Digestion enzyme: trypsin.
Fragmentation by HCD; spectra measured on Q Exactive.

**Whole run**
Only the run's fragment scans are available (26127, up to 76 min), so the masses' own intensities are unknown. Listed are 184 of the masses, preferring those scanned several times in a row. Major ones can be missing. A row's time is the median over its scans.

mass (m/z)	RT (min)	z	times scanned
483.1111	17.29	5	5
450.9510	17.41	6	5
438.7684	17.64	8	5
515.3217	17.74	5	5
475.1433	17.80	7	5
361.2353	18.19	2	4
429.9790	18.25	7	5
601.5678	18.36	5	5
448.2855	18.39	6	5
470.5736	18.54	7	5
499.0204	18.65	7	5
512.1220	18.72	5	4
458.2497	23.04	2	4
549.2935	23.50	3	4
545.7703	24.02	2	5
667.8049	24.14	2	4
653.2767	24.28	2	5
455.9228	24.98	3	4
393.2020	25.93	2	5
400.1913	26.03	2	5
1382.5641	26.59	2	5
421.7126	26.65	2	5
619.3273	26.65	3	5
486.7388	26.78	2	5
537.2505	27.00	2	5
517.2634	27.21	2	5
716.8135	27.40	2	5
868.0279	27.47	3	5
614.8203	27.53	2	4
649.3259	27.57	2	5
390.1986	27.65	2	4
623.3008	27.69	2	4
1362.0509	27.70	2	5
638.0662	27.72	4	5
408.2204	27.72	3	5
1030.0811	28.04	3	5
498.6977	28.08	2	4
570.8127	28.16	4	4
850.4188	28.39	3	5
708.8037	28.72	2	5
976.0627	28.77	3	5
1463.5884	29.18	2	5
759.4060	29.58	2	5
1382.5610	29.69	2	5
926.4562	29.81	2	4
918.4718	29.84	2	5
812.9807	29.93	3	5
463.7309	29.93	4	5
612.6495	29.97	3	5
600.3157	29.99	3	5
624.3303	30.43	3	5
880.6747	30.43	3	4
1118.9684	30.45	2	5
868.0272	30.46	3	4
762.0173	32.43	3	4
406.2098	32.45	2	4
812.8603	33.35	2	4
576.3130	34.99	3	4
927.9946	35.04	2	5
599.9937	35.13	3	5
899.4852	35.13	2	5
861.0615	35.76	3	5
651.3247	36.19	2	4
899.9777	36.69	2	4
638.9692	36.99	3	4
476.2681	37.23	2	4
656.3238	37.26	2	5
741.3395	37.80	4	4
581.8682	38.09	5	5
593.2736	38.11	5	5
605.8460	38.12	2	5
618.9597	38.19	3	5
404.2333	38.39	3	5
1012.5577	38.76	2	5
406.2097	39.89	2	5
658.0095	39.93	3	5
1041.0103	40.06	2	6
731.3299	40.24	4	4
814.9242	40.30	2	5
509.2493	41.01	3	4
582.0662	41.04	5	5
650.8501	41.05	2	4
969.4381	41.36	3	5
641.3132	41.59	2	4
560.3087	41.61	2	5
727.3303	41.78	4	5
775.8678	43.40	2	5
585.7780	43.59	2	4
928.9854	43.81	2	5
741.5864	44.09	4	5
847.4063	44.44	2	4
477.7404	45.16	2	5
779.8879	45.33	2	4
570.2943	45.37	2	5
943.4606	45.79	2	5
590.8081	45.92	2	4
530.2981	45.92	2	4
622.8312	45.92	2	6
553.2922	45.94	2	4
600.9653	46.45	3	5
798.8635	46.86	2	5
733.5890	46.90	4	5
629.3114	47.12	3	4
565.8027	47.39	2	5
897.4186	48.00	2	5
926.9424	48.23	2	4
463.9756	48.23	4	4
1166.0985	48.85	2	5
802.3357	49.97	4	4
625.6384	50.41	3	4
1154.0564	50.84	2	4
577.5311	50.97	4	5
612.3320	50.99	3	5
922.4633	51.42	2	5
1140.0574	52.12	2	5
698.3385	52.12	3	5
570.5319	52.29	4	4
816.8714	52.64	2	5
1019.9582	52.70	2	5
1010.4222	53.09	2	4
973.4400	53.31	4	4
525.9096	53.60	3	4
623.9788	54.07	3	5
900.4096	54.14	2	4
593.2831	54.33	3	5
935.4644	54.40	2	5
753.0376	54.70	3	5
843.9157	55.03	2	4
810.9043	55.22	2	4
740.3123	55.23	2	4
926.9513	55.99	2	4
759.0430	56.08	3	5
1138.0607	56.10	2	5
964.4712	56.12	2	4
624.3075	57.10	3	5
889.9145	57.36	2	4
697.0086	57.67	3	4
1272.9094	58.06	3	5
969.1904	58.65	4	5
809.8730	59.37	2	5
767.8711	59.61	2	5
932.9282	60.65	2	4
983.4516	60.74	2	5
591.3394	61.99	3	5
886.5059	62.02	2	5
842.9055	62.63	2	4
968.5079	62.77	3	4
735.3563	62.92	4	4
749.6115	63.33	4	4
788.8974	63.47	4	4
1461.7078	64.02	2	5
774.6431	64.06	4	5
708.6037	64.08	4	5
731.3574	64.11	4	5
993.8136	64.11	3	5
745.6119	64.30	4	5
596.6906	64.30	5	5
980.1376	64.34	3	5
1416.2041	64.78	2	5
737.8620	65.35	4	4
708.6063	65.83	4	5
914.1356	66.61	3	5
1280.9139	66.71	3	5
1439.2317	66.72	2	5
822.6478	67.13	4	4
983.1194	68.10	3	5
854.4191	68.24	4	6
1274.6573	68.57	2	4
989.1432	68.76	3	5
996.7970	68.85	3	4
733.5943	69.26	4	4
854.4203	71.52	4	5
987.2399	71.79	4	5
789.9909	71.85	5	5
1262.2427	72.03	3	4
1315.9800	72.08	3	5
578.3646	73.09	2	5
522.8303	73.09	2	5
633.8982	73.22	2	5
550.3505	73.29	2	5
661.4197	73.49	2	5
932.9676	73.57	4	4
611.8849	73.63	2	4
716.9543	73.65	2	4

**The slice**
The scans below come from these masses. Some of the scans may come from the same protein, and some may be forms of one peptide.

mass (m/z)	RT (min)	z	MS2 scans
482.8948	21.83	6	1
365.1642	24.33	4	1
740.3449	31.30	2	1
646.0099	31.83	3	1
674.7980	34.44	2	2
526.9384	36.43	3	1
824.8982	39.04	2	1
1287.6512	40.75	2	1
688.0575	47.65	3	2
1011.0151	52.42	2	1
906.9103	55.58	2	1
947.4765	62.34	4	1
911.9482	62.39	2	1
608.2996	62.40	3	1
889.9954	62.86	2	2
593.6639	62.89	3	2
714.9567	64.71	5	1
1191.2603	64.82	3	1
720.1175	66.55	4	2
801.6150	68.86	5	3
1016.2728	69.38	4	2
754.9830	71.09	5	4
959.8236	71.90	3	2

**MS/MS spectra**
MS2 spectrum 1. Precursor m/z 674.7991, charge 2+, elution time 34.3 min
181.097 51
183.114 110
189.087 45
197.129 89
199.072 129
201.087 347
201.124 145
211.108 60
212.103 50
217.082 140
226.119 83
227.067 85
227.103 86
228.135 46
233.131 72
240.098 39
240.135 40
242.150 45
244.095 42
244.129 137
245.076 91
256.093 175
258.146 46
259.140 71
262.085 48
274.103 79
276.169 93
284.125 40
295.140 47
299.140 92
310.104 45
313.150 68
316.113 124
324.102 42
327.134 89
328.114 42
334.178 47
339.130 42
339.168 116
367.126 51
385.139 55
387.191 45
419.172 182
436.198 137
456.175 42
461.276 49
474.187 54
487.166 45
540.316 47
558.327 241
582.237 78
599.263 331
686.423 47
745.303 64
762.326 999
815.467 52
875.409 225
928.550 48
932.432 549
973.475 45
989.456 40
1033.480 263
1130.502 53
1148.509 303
Peak identities:
189.087 int DT-CO
199.072 int DT-H2O
201.087 b2
217.082 int DT
227.067 int ED-H2O
245.076 int ED
256.093 int DTG-H2O
259.140 y2-NH3
262.085 int C[Carbamidomethyl]T
274.103 int DTG
276.169 y2
299.140 int YY-CO
316.113 b3
324.102 int YC[Carbamidomethyl]
327.134 int YY
334.178 int GIY
387.191 int DTGI
419.172 y3-NH3
436.198 y3
456.175 b5-H2O
474.187 b5
487.166 int YYC[Carbamidomethyl]
582.237 y4-NH3
599.263 y4
745.303 y5-NH3
762.326 y5
875.409 y6
932.432 y7
1033.480 y8
1130.502 y9-H2O
1148.509 y9
Top candidate: AEDTGIYYC[Carbamidomethyl]TR [99%]
Apparently also in the isolation window: EVQLQQSGPELEKPGASVK, charge 3, m/z 675.36; its peaks: y5 461.276, y6 558.327, y7 686.423, y8 815.467, y9 928.550

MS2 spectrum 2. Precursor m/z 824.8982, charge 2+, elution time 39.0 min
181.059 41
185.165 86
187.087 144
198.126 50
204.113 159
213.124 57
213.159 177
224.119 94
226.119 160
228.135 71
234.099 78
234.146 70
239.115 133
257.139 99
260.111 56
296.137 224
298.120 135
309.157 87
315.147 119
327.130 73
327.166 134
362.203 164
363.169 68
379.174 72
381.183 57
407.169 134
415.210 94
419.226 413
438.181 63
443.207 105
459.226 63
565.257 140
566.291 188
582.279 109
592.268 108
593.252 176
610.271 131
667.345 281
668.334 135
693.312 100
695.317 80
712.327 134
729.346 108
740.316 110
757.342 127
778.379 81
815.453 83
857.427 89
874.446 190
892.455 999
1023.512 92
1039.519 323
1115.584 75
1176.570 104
Peak identities:
198.126 int PQ-CO
226.119 int PQ
239.115 int TH
296.137 int GTH
298.120 b2-NH3
309.157 int PQT-H2O
315.147 b2
327.166 int PQT
362.203 y4
363.169 int TFGG
419.226 y5
443.207 int GTHF
566.291 y6
582.279 a5
592.268 b5-H2O
593.252 b5-NH3
610.271 b5
667.345 y7
729.346 a6
740.316 b6-NH3
757.342 b6
778.379 y8-NH3
874.446 y9-H2O
892.455 y9
1039.519 y10
1176.570 y11
Top candidate: WQGTHFPQTFGGGTK [99%]

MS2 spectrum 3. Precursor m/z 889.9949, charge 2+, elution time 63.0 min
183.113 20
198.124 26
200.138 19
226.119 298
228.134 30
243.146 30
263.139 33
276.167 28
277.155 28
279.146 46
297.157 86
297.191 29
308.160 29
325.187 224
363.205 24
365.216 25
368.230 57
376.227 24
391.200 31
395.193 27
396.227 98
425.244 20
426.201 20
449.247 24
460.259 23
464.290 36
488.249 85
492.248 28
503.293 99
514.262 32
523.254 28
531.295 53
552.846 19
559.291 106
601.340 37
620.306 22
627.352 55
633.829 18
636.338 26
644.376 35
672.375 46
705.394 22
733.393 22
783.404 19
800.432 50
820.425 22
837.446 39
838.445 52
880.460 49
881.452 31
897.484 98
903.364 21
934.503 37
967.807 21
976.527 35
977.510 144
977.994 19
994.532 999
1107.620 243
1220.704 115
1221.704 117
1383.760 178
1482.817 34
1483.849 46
Peak identities:
198.124 int PQ-CO
200.138 int QV-CO
226.119 int PQ
228.134 int QV
263.139 int VY
277.155 int YI
279.146 b3-H2O
297.157 b3
325.187 int PQV
363.205 int PPPA
368.230 a4
376.227 int VYI
391.200 int QVY
395.193 int PPAE
396.227 b4
426.201 int PAEQ
449.247 y8^2
488.249 int PQVY
492.248 int PPPAE
503.293 y4
523.254 int PPAEQ
531.295 a5
559.291 b5
601.340 int PQVYI
620.306 int PPPAEQ
636.338 int PPAEQL
644.376 a6
672.375 b6
733.393 y13-NH3^2
783.404 y7-NH3
800.432 y7
880.460 y8-NH3
897.484 y8
976.527 y9-H2O
977.510 y9-NH3
994.532 y9
1107.620 y10
1220.704 y11
1221.704 y11 13C
1383.760 y12
1482.817 y13
Top candidate: APQVYILPPPAEQLSR [99%]

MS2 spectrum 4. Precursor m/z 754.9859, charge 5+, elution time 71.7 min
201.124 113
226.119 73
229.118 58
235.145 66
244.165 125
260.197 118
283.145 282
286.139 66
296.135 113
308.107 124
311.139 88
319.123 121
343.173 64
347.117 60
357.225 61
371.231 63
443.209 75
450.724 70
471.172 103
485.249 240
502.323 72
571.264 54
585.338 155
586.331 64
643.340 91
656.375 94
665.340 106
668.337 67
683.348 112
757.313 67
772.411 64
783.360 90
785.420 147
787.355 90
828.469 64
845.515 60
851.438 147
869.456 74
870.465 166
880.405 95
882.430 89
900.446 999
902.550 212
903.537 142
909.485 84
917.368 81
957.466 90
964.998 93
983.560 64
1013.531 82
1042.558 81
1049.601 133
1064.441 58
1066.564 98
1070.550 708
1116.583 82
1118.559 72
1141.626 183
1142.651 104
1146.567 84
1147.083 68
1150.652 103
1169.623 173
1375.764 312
Peak identities: no ion series assigned
Top candidate: unidentified

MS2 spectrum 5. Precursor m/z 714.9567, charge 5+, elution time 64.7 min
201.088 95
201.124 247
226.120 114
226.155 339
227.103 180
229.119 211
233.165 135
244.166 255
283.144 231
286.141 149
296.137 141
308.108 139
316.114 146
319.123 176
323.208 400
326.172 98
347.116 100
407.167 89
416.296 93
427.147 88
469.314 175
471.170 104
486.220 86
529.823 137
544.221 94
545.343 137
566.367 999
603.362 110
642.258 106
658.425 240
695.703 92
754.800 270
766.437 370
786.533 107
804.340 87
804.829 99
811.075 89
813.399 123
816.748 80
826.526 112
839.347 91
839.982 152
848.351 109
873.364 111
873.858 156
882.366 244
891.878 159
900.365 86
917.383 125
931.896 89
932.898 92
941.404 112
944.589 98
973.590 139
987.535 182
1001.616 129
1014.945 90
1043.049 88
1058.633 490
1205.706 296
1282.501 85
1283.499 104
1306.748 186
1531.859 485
Peak identities:
201.124 a2
229.119 b2
286.141 int DLG
316.114 int AED
416.296 y3
471.170 int YC[Carbamidomethyl]F
529.823 y10^2
544.221 b5
545.343 y4
603.362 y11^2
658.425 y5
786.533 y6
813.399 b8
944.589 y8
1001.616 y9
1058.633 y10
1205.706 y11
1306.748 y12
Top candidate: VEAEDLGVYYC[Carbamidomethyl]FQGSHFPYTFGGGTKLEIKR isolated at M+2 [90%]

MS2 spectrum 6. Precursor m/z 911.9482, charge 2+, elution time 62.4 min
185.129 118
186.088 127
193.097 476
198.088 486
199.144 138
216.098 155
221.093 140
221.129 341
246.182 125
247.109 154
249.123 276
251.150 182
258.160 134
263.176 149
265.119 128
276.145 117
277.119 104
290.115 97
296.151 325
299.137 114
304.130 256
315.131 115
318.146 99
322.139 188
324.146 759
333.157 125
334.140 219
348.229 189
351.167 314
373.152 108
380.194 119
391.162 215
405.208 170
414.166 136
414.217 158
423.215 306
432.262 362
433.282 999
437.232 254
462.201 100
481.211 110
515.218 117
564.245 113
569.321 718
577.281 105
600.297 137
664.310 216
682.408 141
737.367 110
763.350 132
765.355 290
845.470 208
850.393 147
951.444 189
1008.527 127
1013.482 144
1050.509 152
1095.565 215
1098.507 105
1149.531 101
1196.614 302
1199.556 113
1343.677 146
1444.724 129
Peak identities:
198.088 b3-H2O
216.098 b3
246.182 y2
304.130 int GYT-H2O
322.139 int GYT
414.166 int SYY
414.217 int YIH
423.215 int HWV
432.262 y3
437.232 int IHW
462.201 b5-H2O
515.218 int TSYY
569.321 y4
577.281 int YYIH
600.297 int YIHW
682.408 y5
845.470 y6
1008.527 y7
1095.565 y8
1196.614 y9
1343.677 y10
1444.724 y11
Top candidate: ASGYTFTSYYIHWVK [99%]

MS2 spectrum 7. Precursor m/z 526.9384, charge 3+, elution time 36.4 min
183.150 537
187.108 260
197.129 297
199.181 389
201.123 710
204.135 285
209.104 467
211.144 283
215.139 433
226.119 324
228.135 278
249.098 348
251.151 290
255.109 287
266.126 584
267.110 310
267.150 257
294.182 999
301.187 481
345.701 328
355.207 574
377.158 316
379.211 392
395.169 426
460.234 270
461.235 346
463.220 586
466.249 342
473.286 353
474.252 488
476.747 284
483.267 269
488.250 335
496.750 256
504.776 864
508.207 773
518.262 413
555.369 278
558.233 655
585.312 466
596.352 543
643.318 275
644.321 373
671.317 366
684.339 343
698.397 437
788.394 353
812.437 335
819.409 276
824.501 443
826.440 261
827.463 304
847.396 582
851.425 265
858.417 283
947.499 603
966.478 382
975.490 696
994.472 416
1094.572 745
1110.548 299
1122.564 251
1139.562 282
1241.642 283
Peak identities:
294.182 y2
460.234 y7^2
488.250 b8^2
643.318 b10^2
644.321 y10^2
858.417 b7-H2O
947.499 a8
975.490 b8
Top candidate: YKDRPESVYFFK [90%]

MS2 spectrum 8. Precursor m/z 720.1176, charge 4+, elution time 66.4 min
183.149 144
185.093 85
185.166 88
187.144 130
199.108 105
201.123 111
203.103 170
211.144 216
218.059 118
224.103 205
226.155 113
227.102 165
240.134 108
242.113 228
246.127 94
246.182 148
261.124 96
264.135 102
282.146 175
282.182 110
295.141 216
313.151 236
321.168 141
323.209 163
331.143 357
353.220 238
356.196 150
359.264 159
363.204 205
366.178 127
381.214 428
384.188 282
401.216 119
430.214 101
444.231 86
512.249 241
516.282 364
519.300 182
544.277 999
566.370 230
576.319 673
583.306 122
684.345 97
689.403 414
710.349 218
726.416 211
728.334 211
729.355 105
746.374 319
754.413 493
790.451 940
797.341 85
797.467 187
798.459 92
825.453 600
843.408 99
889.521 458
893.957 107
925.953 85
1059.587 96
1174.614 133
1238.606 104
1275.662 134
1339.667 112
Peak identities:
185.093 b2-H2O
203.103 b2
224.103 int PGS-H2O
242.113 int PGS
246.182 y2
282.146 b3-H2O
282.182 int PLA
313.151 int APGS
331.143 int LGC[Carbamidomethyl]
359.264 y3
381.214 int PPSV
384.188 int PGSAA
430.214 int GC[Carbamidomethyl]LV
444.231 int LGC[Carbamidomethyl]L
512.249 int PGSAAQ
519.300 y4
544.277 int PPSVY
576.319 y5
583.306 b6
689.403 y6
746.374 b7
790.451 y7
889.521 y8
1059.587 y10-CH4SO
Top candidate: TTPPSVYPLAPGSAAQTNSM[Oxidation]VTLGC[Carbamidomethyl]LVK isolated at M+1 [55%]; alternatively [Delta:H(2)C(2)]-TTAPSVYPLAPVC[Carbamidomethyl]GDTTGSSVTLGC[Carbamidomethyl]LVK [10%]; alternatively other [35%]
The evidence is split between these peptides.

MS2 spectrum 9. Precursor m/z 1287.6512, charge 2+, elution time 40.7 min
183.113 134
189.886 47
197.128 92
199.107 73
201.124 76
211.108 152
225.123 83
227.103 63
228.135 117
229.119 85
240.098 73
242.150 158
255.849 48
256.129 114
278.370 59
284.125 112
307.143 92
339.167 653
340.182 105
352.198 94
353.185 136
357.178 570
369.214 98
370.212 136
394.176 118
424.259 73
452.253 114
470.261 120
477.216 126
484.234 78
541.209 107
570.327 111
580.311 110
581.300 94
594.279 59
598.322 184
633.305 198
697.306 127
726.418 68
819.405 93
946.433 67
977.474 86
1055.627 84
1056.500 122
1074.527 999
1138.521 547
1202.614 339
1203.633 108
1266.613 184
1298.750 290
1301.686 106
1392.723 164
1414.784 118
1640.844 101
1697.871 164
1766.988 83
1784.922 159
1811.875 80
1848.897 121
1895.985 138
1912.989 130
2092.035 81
Peak identities:
201.124 a2
211.108 b2-H2O
229.119 b2
284.125 int GPE
307.143 y2
339.167 b3-H2O
357.178 b3
394.176 y3
452.253 b4-H2O
470.261 b4
477.216 y4-CH4SO
541.209 y4
570.327 a5
580.311 b5-H2O
581.300 b5-NH3
598.322 b5
977.474 y9-CH4SO
1074.527 y10-CH4SO
1138.521 y10
1202.614 y11-CH4SO
1266.613 y11
1301.686 y12-CH4SO
1784.922 y17-CH4SO
1848.897 y17
1912.989 y18-CH4SO
Top candidate: EVQLQQSGPELVKPGASVK[Carboxymethyl]M[Oxidation]SC[Carbamidomethyl]K [35%]; alternatively other [65%]

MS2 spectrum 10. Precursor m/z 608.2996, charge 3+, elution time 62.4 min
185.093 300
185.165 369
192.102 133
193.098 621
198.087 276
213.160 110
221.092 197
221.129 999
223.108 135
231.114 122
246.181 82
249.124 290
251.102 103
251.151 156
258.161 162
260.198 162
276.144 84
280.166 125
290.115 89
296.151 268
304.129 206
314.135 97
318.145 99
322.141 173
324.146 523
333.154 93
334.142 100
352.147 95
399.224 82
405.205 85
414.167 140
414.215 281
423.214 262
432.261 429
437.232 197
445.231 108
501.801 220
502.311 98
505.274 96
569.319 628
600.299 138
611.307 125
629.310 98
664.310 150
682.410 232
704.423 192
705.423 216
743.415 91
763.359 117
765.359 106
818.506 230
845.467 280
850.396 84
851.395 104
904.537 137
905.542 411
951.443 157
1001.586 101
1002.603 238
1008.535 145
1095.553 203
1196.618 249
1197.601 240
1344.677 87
The same neutral mass as scan 6, at another charge and at about the same time. Shared peaks include scan 6's y2, y3, y4, y5, y6, y7, y8 and y9.
Peak identities:
198.087 b3-H2O
246.181 y2
432.261 y3
569.319 y4
682.410 y5
845.467 y6
1008.535 y7
1095.553 y8
1196.618 y9
Top candidate: ASGYTFTSYYIHWVK [99%]

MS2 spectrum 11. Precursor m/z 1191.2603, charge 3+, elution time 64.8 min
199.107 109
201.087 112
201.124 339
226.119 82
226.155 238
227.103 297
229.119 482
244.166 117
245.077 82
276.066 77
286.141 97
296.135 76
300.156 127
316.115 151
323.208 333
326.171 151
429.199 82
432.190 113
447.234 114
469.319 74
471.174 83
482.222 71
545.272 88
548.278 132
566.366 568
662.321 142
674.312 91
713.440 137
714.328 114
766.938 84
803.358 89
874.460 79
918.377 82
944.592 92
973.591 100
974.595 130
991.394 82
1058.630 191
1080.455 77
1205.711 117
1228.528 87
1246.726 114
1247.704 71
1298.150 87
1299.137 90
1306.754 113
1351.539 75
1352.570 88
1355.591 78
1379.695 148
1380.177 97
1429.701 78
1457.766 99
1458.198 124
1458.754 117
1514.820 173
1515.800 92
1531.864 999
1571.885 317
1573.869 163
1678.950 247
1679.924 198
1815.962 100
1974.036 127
Peak identities:
201.124 a2
229.119 b2
300.156 b3
429.199 b4
714.328 b7
944.592 y8
1058.630 y10
1205.711 y11
1306.754 y12
Top candidate: VEAEDLGVYYC[Carbamidomethyl]FQGSHFPYTFGGGTKLEIKR isolated at M+3 [90%]

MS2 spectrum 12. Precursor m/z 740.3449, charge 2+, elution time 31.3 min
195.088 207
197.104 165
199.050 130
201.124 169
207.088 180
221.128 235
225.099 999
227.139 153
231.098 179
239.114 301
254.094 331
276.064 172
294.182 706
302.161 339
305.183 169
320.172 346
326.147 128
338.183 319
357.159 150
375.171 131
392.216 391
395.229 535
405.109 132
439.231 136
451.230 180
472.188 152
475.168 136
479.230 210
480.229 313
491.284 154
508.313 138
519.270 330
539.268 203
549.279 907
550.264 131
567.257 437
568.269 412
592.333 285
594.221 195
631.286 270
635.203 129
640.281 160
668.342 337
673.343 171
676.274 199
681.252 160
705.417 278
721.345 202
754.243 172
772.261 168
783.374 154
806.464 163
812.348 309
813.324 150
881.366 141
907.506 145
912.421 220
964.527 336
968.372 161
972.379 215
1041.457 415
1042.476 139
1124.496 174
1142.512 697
Peak identities:
201.124 b2
294.182 y2
320.172 b3-H2O
326.147 int SHT
338.183 b3
357.159 int C[Carbamidomethyl]LT-H2O
375.171 int C[Carbamidomethyl]LT
395.229 y3
405.109 int EDC[Carbamidomethyl]
439.231 b4
475.168 int TEED
491.284 y4-NH3
508.313 y4
550.264 b5-H2O
568.269 b5
631.286 y10-H2O^2
640.281 y10^2
668.342 y5
783.374 y6
812.348 b7
912.421 y7
972.379 b8
1041.457 y8
1124.496 y9-H2O
1142.512 y9
Top candidate: ISHTEEDC[Carbamidomethyl]LTFK [99%]

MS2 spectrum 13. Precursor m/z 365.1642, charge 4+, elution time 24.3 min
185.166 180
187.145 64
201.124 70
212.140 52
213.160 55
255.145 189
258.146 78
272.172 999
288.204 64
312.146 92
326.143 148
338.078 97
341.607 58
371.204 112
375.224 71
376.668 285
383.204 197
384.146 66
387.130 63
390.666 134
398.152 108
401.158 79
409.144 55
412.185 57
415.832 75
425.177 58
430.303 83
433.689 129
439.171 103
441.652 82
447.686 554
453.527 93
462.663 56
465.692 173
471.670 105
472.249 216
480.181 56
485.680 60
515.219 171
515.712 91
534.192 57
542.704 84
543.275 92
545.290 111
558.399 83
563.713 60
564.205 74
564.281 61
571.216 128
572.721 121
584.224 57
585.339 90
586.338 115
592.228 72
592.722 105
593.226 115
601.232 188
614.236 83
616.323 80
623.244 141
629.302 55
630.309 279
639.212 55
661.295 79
Peak identities:
185.166 a2
213.160 b2
255.145 y2-NH3
272.172 y2
383.204 y3-H2O
471.670 y7-NH3^2
480.181 y7^2
563.713 y9-H2O^2
564.205 y9-NH3^2
564.281 y4
572.721 y9^2
614.236 y10-H2O^2
623.244 y10^2
661.295 y5-NH3
Top candidate: VITNANENYEPR with a calcium ion in place of two protons (+37.947 Da); the site is not settled [40%]; alternatively other [60%]

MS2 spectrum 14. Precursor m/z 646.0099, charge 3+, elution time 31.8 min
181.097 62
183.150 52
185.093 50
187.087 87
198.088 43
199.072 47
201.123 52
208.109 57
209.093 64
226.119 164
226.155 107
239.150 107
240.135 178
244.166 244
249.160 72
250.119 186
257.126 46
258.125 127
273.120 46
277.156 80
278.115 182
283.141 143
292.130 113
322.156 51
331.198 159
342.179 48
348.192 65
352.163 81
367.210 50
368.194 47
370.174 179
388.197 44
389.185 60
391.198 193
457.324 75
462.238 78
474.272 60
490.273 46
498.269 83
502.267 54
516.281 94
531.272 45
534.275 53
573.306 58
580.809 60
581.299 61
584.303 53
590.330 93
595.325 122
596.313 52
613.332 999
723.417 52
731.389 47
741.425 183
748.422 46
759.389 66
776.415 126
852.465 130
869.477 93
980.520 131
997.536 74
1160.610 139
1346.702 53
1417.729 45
Peak identities:
185.093 int SP
226.119 b2-NH3
226.155 y2-H2O
244.166 y2
249.160 int YL-CO
250.119 int NY-CO
257.126 int QQ
258.125 int AW
273.120 int GQS
277.156 int YL
278.115 int NY
283.141 int PGQ
292.130 int YQ
331.198 y3
348.192 int YLA
370.174 int PGQS
388.197 b3-H2O
389.185 b3-NH3
391.198 int NYL
462.238 int NYLA
490.273 y9-H2O^2
498.269 y5-H2O
502.267 b4-NH3
516.281 y5
534.275 b8^2
573.306 b5-NH3
580.809 y10^2
590.330 b5
595.325 y6-H2O
596.313 y6-NH3
613.332 y6
723.417 y7-H2O
741.425 y7
759.389 b6-NH3
776.415 b6
852.465 y8-NH3
869.477 y8
980.520 y9-NH3
997.536 y9
1160.610 y10
1346.702 y11
1417.729 y12
Top candidate: KNYLAWYQQKPGQSPK [99%]

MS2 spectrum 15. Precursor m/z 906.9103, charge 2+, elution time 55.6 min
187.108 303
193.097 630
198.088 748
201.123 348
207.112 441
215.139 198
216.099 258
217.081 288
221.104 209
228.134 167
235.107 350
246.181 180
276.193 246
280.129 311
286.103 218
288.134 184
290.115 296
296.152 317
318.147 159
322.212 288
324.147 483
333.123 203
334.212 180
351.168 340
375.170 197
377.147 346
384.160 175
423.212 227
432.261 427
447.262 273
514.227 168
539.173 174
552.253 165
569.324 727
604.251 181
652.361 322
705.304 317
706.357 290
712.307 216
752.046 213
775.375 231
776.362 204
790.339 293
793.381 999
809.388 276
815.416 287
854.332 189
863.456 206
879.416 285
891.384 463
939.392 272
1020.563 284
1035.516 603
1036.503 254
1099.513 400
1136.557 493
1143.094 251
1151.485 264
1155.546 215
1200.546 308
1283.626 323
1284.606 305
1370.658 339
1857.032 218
Peak identities:
198.088 b3-H2O
216.099 b3
246.181 y2
432.261 y3
569.324 y4
652.361 y5-CH4SO
815.416 y6-CH4SO
879.416 y6
1099.513 y8
1136.557 y9-CH4SO
1200.546 y9
1283.626 y10-CH4SO
1370.658 y11-CH4SO
Top candidate: ASGYSFTGYYM[Oxidation]HWVK [99%]

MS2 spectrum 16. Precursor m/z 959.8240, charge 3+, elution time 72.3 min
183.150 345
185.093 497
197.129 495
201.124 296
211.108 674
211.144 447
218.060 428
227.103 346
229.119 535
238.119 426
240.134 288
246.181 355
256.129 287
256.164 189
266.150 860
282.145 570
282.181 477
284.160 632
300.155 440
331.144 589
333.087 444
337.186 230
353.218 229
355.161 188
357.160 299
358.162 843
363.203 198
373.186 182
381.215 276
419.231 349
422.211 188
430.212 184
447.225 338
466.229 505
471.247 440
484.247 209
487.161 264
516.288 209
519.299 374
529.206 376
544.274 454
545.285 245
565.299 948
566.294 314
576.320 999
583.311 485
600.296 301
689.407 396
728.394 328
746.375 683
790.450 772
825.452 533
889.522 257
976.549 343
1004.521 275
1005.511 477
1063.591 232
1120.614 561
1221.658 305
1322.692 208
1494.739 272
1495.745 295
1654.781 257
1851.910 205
Peak identities:
183.150 int PL-CO
185.093 int PS
197.129 int PV
201.124 a2
211.108 b2-H2O
211.144 int PL
218.060 int C[Carbamidomethyl]G
229.119 b2
238.119 int APS-H2O
246.181 y2
256.129 int APS
266.150 int PSV-H2O
282.145 b3-H2O
282.181 int PLA
284.160 int PSV
300.155 b3
331.144 int LGC[Carbamidomethyl]
333.087 int C[Carbamidomethyl]GD
357.160 int PVC[Carbamidomethyl]
430.212 int GC[Carbamidomethyl]LV
447.225 int PSVY
466.229 b5-H2O
484.247 b5
519.299 y4
529.206 int PVC[Carbamidomethyl]GD
565.299 b6-H2O
576.320 y5
583.311 b6
689.407 y6
746.375 b7
790.450 y7
889.522 y8
976.549 y9
1063.591 y10
1120.614 y11
1221.658 y12
1322.692 y13
1494.739 y15
1495.745 y15 13C
1654.781 y16
Top candidate: [Delta:H(2)C(2)]-TTAPSVYPLAPVC[Carbamidomethyl]GDTTGSSVTLGC[Carbamidomethyl]LVK [90%]

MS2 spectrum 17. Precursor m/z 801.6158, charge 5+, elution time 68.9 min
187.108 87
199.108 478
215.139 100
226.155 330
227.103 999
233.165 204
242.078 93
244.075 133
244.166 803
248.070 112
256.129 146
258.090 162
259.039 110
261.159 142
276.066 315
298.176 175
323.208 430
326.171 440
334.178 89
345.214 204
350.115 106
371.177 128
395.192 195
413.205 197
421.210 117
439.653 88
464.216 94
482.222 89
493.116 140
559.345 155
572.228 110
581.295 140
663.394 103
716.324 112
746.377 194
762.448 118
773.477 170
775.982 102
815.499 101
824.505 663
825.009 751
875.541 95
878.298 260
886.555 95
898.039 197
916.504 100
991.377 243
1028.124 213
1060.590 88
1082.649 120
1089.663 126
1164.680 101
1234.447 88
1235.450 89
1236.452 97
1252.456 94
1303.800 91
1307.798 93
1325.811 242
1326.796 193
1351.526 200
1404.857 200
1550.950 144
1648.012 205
Peak identities:
187.108 int VS
199.108 int TP
215.139 int LT
226.155 y2-H2O
227.103 int PE
233.165 int FI-CO
244.166 y2
248.070 a2
258.090 int PC[Carbamidomethyl]
261.159 int FI
276.066 b2
298.176 int TVP
323.208 int PPK
326.171 int VPE
334.178 int SVF
345.214 y3
371.177 int PC[Carbamidomethyl]I
413.205 int PEVS
421.210 int SSVF
439.653 b7^2
493.116 b4
559.345 y5
773.477 y7
775.982 y14^2
815.499 y15-H2O^2
824.505 y15^2
825.009 y15^2 13C
878.298 b7
886.555 y8
898.039 y16^2
991.377 b8
1028.124 y18^2
1082.649 y10-H2O
1164.680 y21^2
1234.447 b10-H2O
1235.450 b10-H2O 13C
1236.452 b10-H2O 13C2
1252.456 b10
1307.798 y12-H2O
1325.811 y12
1351.526 b11
1550.950 y14
1648.012 y15
Top candidate: DC[Carbamidomethyl]GC[Carbamidomethyl]KPC[Carbamidomethyl]IC[Carbamidomethyl]TVPEVSSVFIFPPKPKDVLTITLTPK [99%]

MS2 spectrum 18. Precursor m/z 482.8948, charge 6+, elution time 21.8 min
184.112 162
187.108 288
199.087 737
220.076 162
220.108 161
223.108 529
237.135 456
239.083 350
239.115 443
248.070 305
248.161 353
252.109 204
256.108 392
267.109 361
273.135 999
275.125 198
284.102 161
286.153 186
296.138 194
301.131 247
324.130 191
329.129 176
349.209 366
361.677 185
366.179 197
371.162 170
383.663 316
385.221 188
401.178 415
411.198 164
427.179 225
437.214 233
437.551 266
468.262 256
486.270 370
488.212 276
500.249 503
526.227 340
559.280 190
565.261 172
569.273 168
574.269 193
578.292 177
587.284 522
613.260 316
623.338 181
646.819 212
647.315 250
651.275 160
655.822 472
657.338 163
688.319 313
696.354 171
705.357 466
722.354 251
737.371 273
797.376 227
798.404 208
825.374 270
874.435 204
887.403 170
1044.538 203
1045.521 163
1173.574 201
Peak identities:
248.161 y2
273.135 a2
284.102 b2-NH3
301.131 b2
324.130 int HEG
349.209 y3
366.179 int VHE
385.221 int VER
401.178 int ERN[Deamidated]
437.214 int HEGL
437.551 y11^3
468.262 y4-H2O
486.270 y4
488.212 int ERN[Deamidated]S
500.249 int VERN[Deamidated]
526.227 int HNHH
578.292 y10-H2O^2
646.819 y11-H2O^2
647.315 y11-NH3^2
655.822 y11^2
696.354 y12-H2O^2
705.357 y12^2
737.371 y6
798.404 y14^2
874.435 y7
887.403 b7
1044.538 y9
1173.574 y10
Top candidate: NWVERN[Deamidated]SYSC[Carbamidomethyl]SVVHEGLHNHHTTK [80%]; alternatively NWVER[Deamidated]NSYSC[Carbamidomethyl]SVVHEGLHNHHTTK [5%]; alternatively other [15%]
These differ only in where the modification sits.

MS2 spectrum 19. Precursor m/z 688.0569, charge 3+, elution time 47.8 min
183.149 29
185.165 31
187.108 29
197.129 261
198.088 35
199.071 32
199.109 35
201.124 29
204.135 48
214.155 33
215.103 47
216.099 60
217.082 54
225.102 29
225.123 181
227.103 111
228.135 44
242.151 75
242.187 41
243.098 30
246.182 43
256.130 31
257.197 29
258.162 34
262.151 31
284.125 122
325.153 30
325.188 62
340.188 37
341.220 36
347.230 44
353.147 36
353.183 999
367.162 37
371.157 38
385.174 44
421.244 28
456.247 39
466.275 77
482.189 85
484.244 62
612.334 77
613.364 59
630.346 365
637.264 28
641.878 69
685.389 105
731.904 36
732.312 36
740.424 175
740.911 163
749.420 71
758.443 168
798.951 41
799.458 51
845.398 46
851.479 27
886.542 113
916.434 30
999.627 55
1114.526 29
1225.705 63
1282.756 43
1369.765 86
Peak identities:
197.129 a2
198.088 int QS-H2O
199.109 int PE-CO
201.124 int TV
214.155 int IQ-CO
216.099 int QS
225.123 b2
227.103 int PE
228.135 int VQ
242.151 int IQ
242.187 int LK
246.182 y2
257.197 int KK
284.125 int GPE
325.188 a3
340.188 int PEL
341.220 int QLV
347.230 y3
353.183 b3
371.157 int SGPE
385.174 int PGET
466.275 b4
484.244 int PGETV
612.334 y6-H2O
613.364 y11^2
630.346 y6
641.878 y12^2
685.389 y13^2
740.424 y7-H2O
740.911 y14-NH3^2
749.420 y14^2
758.443 y7
798.951 y15^2
799.458 y15^2 13C
886.542 y8
999.627 y9
1225.705 y11
1282.756 y12
1369.765 y13
Top candidate: [Gln->pyro-Glu]-QIQLVQSGPELKKPGETVK [99%]

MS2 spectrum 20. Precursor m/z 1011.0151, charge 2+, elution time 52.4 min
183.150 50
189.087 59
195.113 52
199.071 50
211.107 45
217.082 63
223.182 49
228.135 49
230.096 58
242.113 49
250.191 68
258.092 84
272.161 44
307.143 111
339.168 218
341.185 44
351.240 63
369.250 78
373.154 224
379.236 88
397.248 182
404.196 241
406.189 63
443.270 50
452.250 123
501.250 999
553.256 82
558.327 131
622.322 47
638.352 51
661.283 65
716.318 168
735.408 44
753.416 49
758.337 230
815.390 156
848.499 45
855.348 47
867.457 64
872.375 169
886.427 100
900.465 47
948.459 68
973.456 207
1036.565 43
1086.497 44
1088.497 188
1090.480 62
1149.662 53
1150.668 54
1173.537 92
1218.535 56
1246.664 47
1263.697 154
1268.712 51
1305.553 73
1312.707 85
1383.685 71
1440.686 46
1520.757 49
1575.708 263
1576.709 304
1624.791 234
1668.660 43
Peak identities:
189.087 int ST
195.113 int PP
228.135 int IN
230.096 int PC[Carbamidomethyl]-CO
242.113 int PSG
250.191 b2-H2O
258.092 int PC[Carbamidomethyl]
307.143 y2
339.168 int PSGP
369.250 a3
379.236 b3-H2O
397.248 b3
404.196 y3
452.250 int PSGPI
501.250 y4
638.352 b6
661.283 y5
735.408 b7
758.337 y6
848.499 b8
855.348 y7-NH3
872.375 y7
1036.565 b10
1086.497 y9
1149.662 b11
1150.668 b11 13C
1173.537 y10
1246.664 b12-NH3
1263.697 b12
1383.685 y12
1440.686 y13
1520.757 b14
1624.791 y15
Top candidate: [Delta:H(2)C(2)]-KLEPSGPISTINPC[Carbamidomethyl]PPC[Carbamidomethyl]K [85%]; alternatively other [15%]

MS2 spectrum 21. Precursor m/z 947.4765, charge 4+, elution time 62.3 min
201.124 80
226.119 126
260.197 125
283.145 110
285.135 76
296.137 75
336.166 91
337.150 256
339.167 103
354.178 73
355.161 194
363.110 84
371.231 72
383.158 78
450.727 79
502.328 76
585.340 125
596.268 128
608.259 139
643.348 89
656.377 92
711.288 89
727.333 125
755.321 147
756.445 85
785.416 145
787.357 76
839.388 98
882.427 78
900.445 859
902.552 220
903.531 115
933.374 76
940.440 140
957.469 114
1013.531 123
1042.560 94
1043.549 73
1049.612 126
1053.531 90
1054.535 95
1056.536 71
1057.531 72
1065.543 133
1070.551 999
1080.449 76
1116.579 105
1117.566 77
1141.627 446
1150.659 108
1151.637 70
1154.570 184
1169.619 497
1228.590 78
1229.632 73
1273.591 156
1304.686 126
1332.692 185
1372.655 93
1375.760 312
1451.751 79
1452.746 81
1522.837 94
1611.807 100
Peak identities:
201.124 b2
226.119 int PQ
260.197 y2
285.135 int HF
296.137 int GTH
371.231 y3-H2O
450.727 b8^2
502.328 y4
585.340 b5
656.377 b6
785.416 b7
882.427 b8-H2O
900.445 b8
1013.531 b9
1042.560 a10
1049.612 y10
1053.531 b10-NH3
1054.535 b10-NH3 13C
1070.551 b10
1141.627 a11
1150.659 y11
1169.619 b11
1304.686 a12
1332.692 b12
1375.760 y13
1522.837 y14
Top candidate: ISRVEAEDLGVYYC[Carbamidomethyl]WQGTHFPQTFGGGTKLEIK [90%]

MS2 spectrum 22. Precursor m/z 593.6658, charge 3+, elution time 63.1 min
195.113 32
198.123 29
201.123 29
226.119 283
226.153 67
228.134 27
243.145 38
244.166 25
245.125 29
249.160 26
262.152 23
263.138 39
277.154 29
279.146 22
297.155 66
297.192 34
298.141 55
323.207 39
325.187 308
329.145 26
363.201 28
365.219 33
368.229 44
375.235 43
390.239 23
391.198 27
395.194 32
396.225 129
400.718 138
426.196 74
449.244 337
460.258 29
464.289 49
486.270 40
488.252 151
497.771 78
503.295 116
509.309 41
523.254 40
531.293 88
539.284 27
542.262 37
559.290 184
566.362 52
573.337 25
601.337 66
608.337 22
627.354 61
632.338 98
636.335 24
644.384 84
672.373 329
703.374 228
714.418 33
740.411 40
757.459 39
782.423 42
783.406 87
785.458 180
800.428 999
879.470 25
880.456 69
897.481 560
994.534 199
Same neutral mass as scan 3, in a different charge state and at about the same time. The peaks in common include scan 3's b4, b5, b6, y4, y7, y8, y8^2 and y9.
Peak identities:
195.113 int PP
198.123 int PQ-CO
201.123 int LS
226.119 int PQ
228.134 int QV
243.145 y4-H2O^2
245.125 y2-NH3
249.160 int YI-CO
262.152 y2
263.138 int VY
277.154 int YI
279.146 b3-H2O
297.155 b3
298.141 int PAE
325.187 int PQV
329.145 int AEQ
363.201 int PPPA
368.229 a4
375.235 y3
390.239 int YIL
391.198 int QVY
395.194 int PPAE
396.225 b4
400.718 y7^2
426.196 int PAEQ
449.244 y8^2
486.270 y4-NH3
488.252 int PQVY
497.771 y9^2
503.295 y4
523.254 int PPAEQ
531.293 a5
539.284 int PAEQL
542.262 b5-NH3
559.290 b5
601.337 int PQVYI
632.338 y5
636.335 int PPAEQL
672.373 b6
703.374 y6
714.418 int PQVYIL
757.459 a7
782.423 y7-H2O
783.406 y7-NH3
785.458 b7
800.428 y7
879.470 y8-H2O
880.456 y8-NH3
897.481 y8
994.534 y9
Top candidate: APQVYILPPPAEQLSR [99%]

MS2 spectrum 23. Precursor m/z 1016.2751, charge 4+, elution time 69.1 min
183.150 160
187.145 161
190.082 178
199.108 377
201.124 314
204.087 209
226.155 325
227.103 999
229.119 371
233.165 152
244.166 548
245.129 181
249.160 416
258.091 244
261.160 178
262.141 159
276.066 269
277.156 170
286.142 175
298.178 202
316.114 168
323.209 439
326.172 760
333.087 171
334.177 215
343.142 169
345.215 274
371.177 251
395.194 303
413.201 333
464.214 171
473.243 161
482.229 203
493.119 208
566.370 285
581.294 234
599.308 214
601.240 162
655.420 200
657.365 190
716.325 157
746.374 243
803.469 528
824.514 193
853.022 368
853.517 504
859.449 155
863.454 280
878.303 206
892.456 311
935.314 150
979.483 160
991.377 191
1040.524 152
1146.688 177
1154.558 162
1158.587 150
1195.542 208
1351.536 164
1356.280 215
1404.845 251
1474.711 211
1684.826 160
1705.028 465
Peak identities:
226.155 y2-H2O
244.166 y2
276.066 b2
333.087 b3
345.215 y3
493.119 b4
853.517 y15^2
878.303 b7
991.377 b8
1351.536 b11
1356.280 y24^2
Top candidate: DC[Carbamidomethyl]GC[Carbamidomethyl]KPC[Carbamidomethyl]IC[Carbamidomethyl]TVPEVSSVFIFPPKPK[Carboxymethyl]DVLTITLTPK [20%]; alternatively DC[Carbamidomethyl]GC[Carbamidomethyl]KPC[Carbamidomethyl]IC[Carbamidomethyl]TVPEVSSVFIFPPK[Carboxymethyl]PKDVLTITLTPK [15%]; alternatively other [65%]
These differ only in where the modification sits.

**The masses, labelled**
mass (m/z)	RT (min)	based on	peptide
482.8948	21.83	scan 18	NWVERN[Deamidated]SYSC[Carbamidomethyl]SVVHEGLHNHHTTK (site uncertain)
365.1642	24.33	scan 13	VITNANENYEPR with a calcium ion in place of two protons (+37.947 Da); the site is not settled (only a guess)
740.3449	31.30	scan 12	ISHTEEDC[Carbamidomethyl]LTFK
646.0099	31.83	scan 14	KNYLAWYQQKPGQSPK
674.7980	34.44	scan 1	AEDTGIYYC[Carbamidomethyl]TR
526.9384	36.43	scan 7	YKDRPESVYFFK
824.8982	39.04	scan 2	WQGTHFPQTFGGGTK
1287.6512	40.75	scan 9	EVQLQQSGPELVKPGASVK[Carboxymethyl]M[Oxidation]SC[Carbamidomethyl]K (only a guess)
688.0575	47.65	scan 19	[Gln->pyro-Glu]-QIQLVQSGPELKKPGETVK
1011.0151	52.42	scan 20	[Delta:H(2)C(2)]-KLEPSGPISTINPC[Carbamidomethyl]PPC[Carbamidomethyl]K
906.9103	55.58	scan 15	ASGYSFTGYYM[Oxidation]HWVK
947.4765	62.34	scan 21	ISRVEAEDLGVYYC[Carbamidomethyl]WQGTHFPQTFGGGTKLEIK
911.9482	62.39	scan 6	ASGYTFTSYYIHWVK
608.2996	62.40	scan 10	ASGYTFTSYYIHWVK
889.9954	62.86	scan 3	APQVYILPPPAEQLSR
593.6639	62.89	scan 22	APQVYILPPPAEQLSR
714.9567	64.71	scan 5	VEAEDLGVYYC[Carbamidomethyl]FQGSHFPYTFGGGTKLEIKR isolated at M+2
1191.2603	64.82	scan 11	VEAEDLGVYYC[Carbamidomethyl]FQGSHFPYTFGGGTKLEIKR isolated at M+3
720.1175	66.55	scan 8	TTPPSVYPLAPGSAAQTNSM[Oxidation]VTLGC[Carbamidomethyl]LVK isolated at M+1 (uncertain)
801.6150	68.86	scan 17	DC[Carbamidomethyl]GC[Carbamidomethyl]KPC[Carbamidomethyl]IC[Carbamidomethyl]TVPEVSSVFIFPPKPKDVLTITLTPK
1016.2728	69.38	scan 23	DC[Carbamidomethyl]GC[Carbamidomethyl]KPC[Carbamidomethyl]IC[Carbamidomethyl]TVPEVSSVFIFPPKPK[Carboxymethyl]DVLTITLTPK (only a guess)
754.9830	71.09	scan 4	not assigned
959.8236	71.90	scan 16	[Delta:H(2)C(2)]-TTAPSVYPLAPVC[Carbamidomethyl]GDTTGSSVTLGC[Carbamidomethyl]LVK